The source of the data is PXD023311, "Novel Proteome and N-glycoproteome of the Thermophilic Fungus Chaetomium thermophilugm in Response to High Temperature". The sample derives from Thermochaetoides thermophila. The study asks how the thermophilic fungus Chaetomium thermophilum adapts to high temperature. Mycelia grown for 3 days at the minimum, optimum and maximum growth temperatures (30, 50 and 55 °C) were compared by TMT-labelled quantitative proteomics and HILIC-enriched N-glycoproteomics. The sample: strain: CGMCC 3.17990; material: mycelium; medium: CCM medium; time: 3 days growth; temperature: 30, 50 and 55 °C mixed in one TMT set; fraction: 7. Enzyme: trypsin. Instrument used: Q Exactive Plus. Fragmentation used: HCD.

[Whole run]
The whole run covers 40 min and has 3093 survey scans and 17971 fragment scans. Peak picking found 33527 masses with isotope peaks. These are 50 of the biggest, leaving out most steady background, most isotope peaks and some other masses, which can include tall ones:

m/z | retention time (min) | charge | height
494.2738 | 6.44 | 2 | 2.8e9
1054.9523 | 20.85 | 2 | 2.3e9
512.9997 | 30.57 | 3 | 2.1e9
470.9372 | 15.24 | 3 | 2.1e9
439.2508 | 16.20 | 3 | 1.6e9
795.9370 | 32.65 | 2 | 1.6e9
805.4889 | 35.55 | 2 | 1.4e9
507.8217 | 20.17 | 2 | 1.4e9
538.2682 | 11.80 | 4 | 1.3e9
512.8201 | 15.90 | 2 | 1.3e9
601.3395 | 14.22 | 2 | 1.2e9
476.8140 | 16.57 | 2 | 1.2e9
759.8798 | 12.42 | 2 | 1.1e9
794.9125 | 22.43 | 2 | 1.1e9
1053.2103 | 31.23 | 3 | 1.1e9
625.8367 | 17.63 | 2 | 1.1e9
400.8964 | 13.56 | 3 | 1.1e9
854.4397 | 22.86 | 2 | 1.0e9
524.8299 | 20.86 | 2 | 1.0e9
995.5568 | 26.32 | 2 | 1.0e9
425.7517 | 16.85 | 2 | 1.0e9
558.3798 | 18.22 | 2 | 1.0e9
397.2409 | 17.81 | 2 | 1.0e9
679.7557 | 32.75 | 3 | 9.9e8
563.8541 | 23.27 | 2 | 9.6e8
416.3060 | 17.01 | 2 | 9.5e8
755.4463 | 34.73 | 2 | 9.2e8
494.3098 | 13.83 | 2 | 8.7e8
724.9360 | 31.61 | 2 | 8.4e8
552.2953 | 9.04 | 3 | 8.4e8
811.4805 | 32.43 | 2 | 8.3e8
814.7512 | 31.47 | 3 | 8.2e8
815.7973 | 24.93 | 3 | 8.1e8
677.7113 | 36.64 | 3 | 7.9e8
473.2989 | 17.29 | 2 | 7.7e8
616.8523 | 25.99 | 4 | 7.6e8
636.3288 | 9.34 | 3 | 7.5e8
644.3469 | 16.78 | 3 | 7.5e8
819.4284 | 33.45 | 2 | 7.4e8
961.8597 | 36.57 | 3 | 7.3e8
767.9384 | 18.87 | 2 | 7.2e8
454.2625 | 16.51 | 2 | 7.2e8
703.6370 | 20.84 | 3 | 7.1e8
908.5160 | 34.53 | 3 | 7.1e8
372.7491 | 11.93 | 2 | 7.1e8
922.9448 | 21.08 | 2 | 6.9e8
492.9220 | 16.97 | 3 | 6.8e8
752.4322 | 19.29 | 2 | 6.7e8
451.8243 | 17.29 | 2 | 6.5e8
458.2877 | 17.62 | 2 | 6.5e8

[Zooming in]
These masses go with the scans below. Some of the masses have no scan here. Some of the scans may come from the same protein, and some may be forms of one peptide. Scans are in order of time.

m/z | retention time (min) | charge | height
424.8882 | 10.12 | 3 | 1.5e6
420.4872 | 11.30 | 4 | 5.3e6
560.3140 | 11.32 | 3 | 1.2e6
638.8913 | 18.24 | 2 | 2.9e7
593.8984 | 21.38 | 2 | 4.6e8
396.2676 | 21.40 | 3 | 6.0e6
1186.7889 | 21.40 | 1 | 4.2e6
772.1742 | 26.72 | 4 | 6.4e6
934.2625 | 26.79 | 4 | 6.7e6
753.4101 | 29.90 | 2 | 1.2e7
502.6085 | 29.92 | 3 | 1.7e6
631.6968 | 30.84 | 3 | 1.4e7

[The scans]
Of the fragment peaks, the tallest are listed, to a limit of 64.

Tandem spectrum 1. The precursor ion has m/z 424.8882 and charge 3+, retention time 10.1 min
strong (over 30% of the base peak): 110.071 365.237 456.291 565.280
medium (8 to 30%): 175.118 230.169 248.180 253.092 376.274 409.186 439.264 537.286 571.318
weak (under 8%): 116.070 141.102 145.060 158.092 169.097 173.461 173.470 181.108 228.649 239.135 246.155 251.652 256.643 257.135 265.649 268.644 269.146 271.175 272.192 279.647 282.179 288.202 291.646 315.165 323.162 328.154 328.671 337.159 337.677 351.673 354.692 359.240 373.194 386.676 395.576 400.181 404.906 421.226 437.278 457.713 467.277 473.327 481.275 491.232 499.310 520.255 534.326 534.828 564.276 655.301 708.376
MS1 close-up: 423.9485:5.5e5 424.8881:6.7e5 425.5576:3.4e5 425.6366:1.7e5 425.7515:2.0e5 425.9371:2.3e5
Match: [+229.1629]-D[+57.0215]YHDPALR [75%]; alternatively something else [25%]
Assignments: [(456.291, "y4"), (110.071, "imm. H"), (565.280, "b2"), (175.118, "y1"), (253.092, "int. HD"), (230.169, "whole tag"), (409.186, "b4++"), (537.286, "a2"), (571.318, "y5"), (439.264, "y4-NH3"), (169.097, "int. PA"), (351.673, "b3++"), (271.175, "y2-NH3"), (359.240, "y3"), (158.092, "y1-NH3"), (708.376, "y6"), (354.692, "y6++"), (282.179, "int. PAL"), (288.202, "y2"), (228.649, "y4++"), (141.102, "int. PA-CO"), (400.181, "b4-H2O++"), (457.713, "b5++")]

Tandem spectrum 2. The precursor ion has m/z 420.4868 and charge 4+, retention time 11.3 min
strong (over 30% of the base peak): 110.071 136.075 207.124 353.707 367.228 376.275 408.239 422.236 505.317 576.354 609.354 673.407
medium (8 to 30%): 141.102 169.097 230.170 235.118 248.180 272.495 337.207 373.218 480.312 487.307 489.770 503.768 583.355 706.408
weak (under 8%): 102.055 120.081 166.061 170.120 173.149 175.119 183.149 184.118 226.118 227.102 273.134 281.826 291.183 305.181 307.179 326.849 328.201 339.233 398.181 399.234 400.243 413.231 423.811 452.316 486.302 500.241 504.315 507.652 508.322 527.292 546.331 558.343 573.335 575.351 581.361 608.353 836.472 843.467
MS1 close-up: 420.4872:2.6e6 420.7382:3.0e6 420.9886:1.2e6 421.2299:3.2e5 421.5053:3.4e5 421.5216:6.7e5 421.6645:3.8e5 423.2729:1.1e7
Match: [+229.1629]-HLEPHYPAEK[+229.1629] [99%]
Assignments: [(609.354, "b3"), (505.317, "y2"), (136.075, "imm. Y"), (422.236, "b5++"), (576.354, "y3"), (376.275, "y1"), (207.124, "int. PH-CO"), (367.228, "b1"), (110.071, "imm. H"), (673.407, "y4"), (353.707, "b4++"), (230.170, "whole tag"), (480.312, "b2"), (706.408, "b4"), (235.118, "int. PH"), (337.207, "y4++"), (487.307, "y2-H2O"), (141.102, "int. PA-CO"), (503.768, "b6++"), (169.097, "int. PA"), (305.181, "b3++"), (581.361, "a3"), (843.467, "b5"), (339.233, "a1"), (558.343, "y3-H2O"), (227.102, "int. EP"), (836.472, "y5"), (398.181, "int. PHY"), (184.118, "b1++"), (328.201, "y4-H2O++"), (281.826, "b5+++"), (452.316, "a2"), (102.055, "imm. E"), (413.231, "b5-H2O++")]

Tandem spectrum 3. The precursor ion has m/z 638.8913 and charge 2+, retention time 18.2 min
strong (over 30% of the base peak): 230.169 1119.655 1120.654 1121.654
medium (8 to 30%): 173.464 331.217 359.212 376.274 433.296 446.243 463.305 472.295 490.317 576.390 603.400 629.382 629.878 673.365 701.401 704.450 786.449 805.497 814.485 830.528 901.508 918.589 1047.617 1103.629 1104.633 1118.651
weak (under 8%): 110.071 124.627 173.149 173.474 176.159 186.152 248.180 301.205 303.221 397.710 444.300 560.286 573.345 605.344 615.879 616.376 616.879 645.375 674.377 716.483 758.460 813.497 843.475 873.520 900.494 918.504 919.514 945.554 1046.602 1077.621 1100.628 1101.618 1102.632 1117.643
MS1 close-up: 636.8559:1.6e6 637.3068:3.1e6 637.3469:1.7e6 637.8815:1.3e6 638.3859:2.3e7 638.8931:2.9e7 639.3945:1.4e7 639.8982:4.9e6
Match: [+229.1629]-ELTQLSK[+229.1629] [90%]
Assignments: [(230.169, "whole tag"), (359.212, "b1"), (376.274, "y1"), (805.497, "y5"), (701.401, "b4"), (463.305, "y2"), (814.485, "b5"), (576.390, "y3"), (472.295, "b2"), (331.217, "a1"), (704.450, "y4"), (901.508, "b6"), (573.345, "b3"), (444.300, "a2"), (873.520, "a6")]

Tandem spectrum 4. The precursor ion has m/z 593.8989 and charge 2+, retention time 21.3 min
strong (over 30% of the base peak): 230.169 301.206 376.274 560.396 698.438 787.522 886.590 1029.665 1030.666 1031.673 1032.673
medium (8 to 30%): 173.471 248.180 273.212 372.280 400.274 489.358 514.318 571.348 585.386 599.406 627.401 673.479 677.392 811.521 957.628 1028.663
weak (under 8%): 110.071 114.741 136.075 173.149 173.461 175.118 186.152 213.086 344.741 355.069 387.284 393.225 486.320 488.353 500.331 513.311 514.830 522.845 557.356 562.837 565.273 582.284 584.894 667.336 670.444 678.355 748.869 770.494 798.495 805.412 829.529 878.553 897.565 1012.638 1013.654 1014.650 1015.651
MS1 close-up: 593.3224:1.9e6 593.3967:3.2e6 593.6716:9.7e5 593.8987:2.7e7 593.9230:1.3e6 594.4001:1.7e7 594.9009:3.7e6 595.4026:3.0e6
Match: [+229.1629]-AVNLALK[+229.1629] [99%]
Assignments: [(230.169, "whole tag"), (787.522, "y5"), (301.206, "b1"), (376.274, "y1"), (886.590, "y6"), (698.438, "b5"), (560.396, "y3"), (514.318, "b3"), (585.386, "parent-NH3++"), (811.521, "b6"), (400.274, "b2"), (489.358, "y2"), (627.401, "b4"), (673.479, "y4"), (273.212, "a1"), (599.406, "a4"), (372.280, "a2"), (584.894, "parent-H2O++"), (770.494, "y5-NH3"), (670.444, "a5"), (486.320, "a3")]

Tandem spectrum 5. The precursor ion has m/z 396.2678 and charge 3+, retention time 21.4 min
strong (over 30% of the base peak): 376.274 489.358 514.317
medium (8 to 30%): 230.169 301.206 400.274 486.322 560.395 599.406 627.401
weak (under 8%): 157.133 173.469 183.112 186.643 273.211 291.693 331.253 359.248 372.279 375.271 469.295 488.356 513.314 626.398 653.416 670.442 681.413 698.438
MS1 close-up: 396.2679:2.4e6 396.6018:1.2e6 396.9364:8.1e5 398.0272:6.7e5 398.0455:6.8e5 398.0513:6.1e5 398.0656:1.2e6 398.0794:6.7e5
The same neutral mass as scan 4, in a different charge state and at about the same time. Recurring here: that scan's b1, b2, b3, b4, b5, y1, y2 and y3.
Match: [+229.1629]-AVNLALK[+229.1629] [99%]
Assignments: [(514.317, "b3"), (489.358, "y2"), (376.274, "y1"), (627.401, "b4"), (400.274, "b2"), (560.395, "y3"), (301.206, "b1"), (599.406, "a4"), (230.169, "whole tag"), (486.322, "a3"), (698.438, "b5"), (372.279, "a2"), (273.211, "a1"), (681.413, "b5-NH3"), (359.248, "y1-NH3"), (670.442, "a5")]

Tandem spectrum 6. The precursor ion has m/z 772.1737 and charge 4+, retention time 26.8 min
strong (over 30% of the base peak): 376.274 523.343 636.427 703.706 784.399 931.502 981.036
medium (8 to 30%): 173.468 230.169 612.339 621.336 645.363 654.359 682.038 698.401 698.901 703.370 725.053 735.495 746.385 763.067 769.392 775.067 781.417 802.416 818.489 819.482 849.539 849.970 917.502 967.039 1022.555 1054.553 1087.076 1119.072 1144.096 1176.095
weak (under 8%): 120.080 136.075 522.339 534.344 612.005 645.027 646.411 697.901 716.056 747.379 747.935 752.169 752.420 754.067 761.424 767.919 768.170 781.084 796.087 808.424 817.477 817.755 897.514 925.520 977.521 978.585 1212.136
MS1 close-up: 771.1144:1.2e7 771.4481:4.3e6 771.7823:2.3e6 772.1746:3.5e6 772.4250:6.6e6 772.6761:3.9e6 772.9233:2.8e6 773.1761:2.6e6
Match: [+229.1629]-K[+229.1629]FEFQRPYGSYVM[+15.9949]ENVLFK[+229.1629] [99%]
Assignments: [(523.343, "y2"), (636.427, "y3"), (376.274, "y1"), (981.036, "b12++"), (784.399, "b15+++"), (703.706, "b13+++ isotope"), (931.502, "b11++"), (654.359, "b12+++"), (703.370, "b13+++"), (746.385, "b14+++"), (1176.095, "b15++"), (735.495, "y4"), (230.169, "whole tag"), (1054.553, "b13++"), (621.336, "b11+++"), (849.539, "y5"), (1119.072, "b14++"), (849.970, "b10++"), (767.919, "parent-NH3++++"), (978.585, "y6"), (768.170, "parent-NH3++++ isotope"), (136.075, "imm. Y"), (120.080, "imm. F")]

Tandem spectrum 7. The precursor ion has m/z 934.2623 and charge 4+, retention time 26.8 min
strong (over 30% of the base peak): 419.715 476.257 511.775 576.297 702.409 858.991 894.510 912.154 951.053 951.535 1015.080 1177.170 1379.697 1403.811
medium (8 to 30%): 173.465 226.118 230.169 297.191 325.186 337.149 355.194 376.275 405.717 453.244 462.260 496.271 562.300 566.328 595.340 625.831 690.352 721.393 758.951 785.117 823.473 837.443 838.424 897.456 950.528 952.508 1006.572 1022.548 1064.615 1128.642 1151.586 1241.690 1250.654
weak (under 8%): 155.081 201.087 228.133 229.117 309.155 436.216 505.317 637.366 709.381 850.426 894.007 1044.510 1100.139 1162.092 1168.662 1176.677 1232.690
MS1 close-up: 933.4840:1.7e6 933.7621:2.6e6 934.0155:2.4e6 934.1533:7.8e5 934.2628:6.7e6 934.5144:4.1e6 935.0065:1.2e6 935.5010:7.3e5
Match: [+229.1629]-EHVNEIAEVEPGAVQIAAELPVK[+229.1629]ESEEK[+229.1629] selected as M+2 [99%]
Assignments: [(576.297, "b8++"), (894.510, "y12++"), (419.715, "b5++"), (1177.170, "y18++"), (511.775, "b7++"), (702.409, "y8++"), (1379.697, "b10"), (858.991, "y11++"), (951.053, "y13++"), (1015.080, "y14++"), (476.257, "b6++"), (1403.811, "y8"), (1151.586, "b8"), (838.424, "b5"), (453.244, "int. PGAVQ"), (226.118, "int. PGA"), (758.951, "y9++"), (823.473, "y10++"), (690.352, "b10++"), (625.831, "b9++"), (1064.615, "y15++"), (1250.654, "b9"), (1006.572, "y14-NH3++"), (1022.548, "b7"), (785.117, "y18+++"), (325.186, "int. PGAV"), (230.169, "whole tag"), (355.194, "b4++"), (595.340, "b3"), (376.275, "y1"), (496.271, "b2"), (566.328, "int. PGAVQI"), (1128.642, "y17++"), (721.393, "y4"), (1241.690, "y19++"), (709.381, "b4"), (228.133, "int. VQ"), (1168.662, "y18-NH3++"), (201.087, "int. AE"), (505.317, "y2"), (850.426, "y5"), (155.081, "int. PG"), (229.117, "int. EV"), (1232.690, "y19-H2O++"), (1100.139, "y16++")]

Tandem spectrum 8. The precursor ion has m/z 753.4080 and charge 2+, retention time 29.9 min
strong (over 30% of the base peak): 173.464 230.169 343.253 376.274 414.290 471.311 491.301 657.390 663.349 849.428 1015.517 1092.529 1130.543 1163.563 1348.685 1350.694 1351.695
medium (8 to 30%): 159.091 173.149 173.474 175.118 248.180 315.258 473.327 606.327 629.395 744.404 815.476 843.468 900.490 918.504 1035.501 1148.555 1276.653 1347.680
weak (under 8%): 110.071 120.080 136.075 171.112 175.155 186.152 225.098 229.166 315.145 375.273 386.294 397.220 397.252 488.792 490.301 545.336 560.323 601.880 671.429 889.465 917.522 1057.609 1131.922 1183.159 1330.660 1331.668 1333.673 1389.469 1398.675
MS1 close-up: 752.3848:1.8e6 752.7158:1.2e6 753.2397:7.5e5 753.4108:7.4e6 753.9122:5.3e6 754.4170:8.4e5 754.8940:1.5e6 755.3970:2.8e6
Match: [+229.1629]-LAGWWGN[+0.9840]DK[+229.1629] [99%]
Assignments: [(491.301, "y2"), (230.169, "whole tag"), (376.274, "y1"), (1015.517, "b7"), (663.349, "y4"), (343.253, "b1"), (1163.563, "y8"), (657.390, "b4"), (1130.543, "b8"), (849.428, "y5"), (1092.529, "y7"), (414.290, "b2"), (471.311, "b3"), (629.395, "a4"), (843.468, "b5"), (606.327, "y3"), (315.258, "a1"), (900.490, "b6"), (1035.501, "y6"), (159.091, "imm. W"), (744.404, "parent-H2O++"), (815.476, "a5"), (386.294, "a2"), (315.145, "int. AGW")]

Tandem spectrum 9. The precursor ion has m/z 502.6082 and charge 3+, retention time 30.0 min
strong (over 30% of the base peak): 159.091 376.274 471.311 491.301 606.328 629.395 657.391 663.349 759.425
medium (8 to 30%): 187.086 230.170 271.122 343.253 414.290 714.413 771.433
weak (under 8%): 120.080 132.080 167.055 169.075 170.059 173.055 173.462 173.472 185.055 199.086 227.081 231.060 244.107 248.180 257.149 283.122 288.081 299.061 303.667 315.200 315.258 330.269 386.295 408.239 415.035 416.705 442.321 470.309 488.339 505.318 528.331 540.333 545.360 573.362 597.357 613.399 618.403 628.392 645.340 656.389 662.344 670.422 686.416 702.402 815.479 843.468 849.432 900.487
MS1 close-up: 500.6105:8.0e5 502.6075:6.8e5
Same neutral mass as scan 8, in a different charge state and at about the same time. The peaks in common include that scan's b4, b5, b6, y1, y2, y3, y4 and y5.
Match: [+229.1629]-LAGWWGN[+0.9840]DK[+229.1629] [99%]
Assignments: [(159.091, "imm. W"), (663.349, "y4"), (657.391, "b4"), (471.311, "b3"), (376.274, "y1"), (629.395, "a4"), (491.301, "y2"), (606.328, "y3"), (230.170, "whole tag"), (414.290, "b2"), (343.253, "b1"), (843.468, "b5"), (645.340, "y4-H2O"), (173.055, "int. GN[+0.9840]"), (303.667, "y3++"), (815.479, "a5"), (416.705, "y5-NH3++"), (315.258, "a1"), (849.432, "y5"), (231.060, "int. N[+0.9840]D"), (288.081, "int. GN[+0.9840]D"), (900.487, "b6"), (244.107, "int. GW"), (386.295, "a2")]

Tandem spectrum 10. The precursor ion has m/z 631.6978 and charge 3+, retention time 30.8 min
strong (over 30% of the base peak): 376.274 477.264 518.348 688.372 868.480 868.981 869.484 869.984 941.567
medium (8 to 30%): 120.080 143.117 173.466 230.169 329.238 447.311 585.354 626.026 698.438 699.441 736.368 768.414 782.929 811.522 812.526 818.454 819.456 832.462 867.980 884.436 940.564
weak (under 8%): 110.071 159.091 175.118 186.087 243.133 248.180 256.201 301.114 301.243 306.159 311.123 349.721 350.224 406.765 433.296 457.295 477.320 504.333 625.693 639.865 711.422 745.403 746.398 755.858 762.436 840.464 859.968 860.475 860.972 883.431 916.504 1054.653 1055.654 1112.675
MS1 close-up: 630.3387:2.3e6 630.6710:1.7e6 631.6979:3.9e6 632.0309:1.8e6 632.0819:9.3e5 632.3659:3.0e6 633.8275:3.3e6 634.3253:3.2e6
Match: no reliable match

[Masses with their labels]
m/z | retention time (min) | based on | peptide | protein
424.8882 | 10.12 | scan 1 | [+229.1629]-D[+57.0215]YHDPALR (uncertain) | 2-methylcitrate dehydratase-like protein (G0S1D1), if the peptide is right
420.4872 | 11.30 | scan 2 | [+229.1629]-HLEPHYPAEK[+229.1629] | 2-methylcitrate dehydratase-like protein (G0S1D1)
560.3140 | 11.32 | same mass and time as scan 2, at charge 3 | [+229.1629]-HLEPHYPAEK[+229.1629] | 2-methylcitrate dehydratase-like protein (G0S1D1)
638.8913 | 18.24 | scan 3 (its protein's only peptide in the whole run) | [+229.1629]-ELTQLSK[+229.1629] | 26S proteasome regulatory subunit-like protein (G0RZK0) (rests on one peptide)
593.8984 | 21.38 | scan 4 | [+229.1629]-AVNLALK[+229.1629] | 2-methylcitrate dehydratase-like protein (G0S1D1)
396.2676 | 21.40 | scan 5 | [+229.1629]-AVNLALK[+229.1629] | 2-methylcitrate dehydratase-like protein (G0S1D1)
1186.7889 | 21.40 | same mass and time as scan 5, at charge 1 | [+229.1629]-AVNLALK[+229.1629] | 2-methylcitrate dehydratase-like protein (G0S1D1)
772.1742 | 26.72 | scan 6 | [+229.1629]-K[+229.1629]FEFQRPYGSYVM[+15.9949]ENVLFK[+229.1629] | 2-methylcitrate dehydratase-like protein (G0S1D1)
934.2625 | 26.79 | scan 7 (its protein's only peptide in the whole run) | [+229.1629]-EHVNEIAEVEPGAVQIAAELPVK[+229.1629]ESEEK[+229.1629] selected as M+2 | Altered inheritance of mitochondria protein 24, mitochondrial (G0SBE8) (rests on one peptide)
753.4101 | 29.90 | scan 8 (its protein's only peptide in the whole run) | [+229.1629]-LAGWWGN[+0.9840]DK[+229.1629] | BNA5 (rests on one peptide)
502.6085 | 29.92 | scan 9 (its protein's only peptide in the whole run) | [+229.1629]-LAGWWGN[+0.9840]DK[+229.1629] | BNA5 (rests on one peptide)
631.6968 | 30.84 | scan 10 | no label | -

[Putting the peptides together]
- Scans 2, 4, 5 and 6: 3 peptides of 2-methylcitrate dehydratase-like protein (CTHT_0013170, G0S1D1, Chaetomium thermophilum). These scans cover residues 305-311, 339-357 and 522-531 of its 566 residues. Scan 1 may belong here too.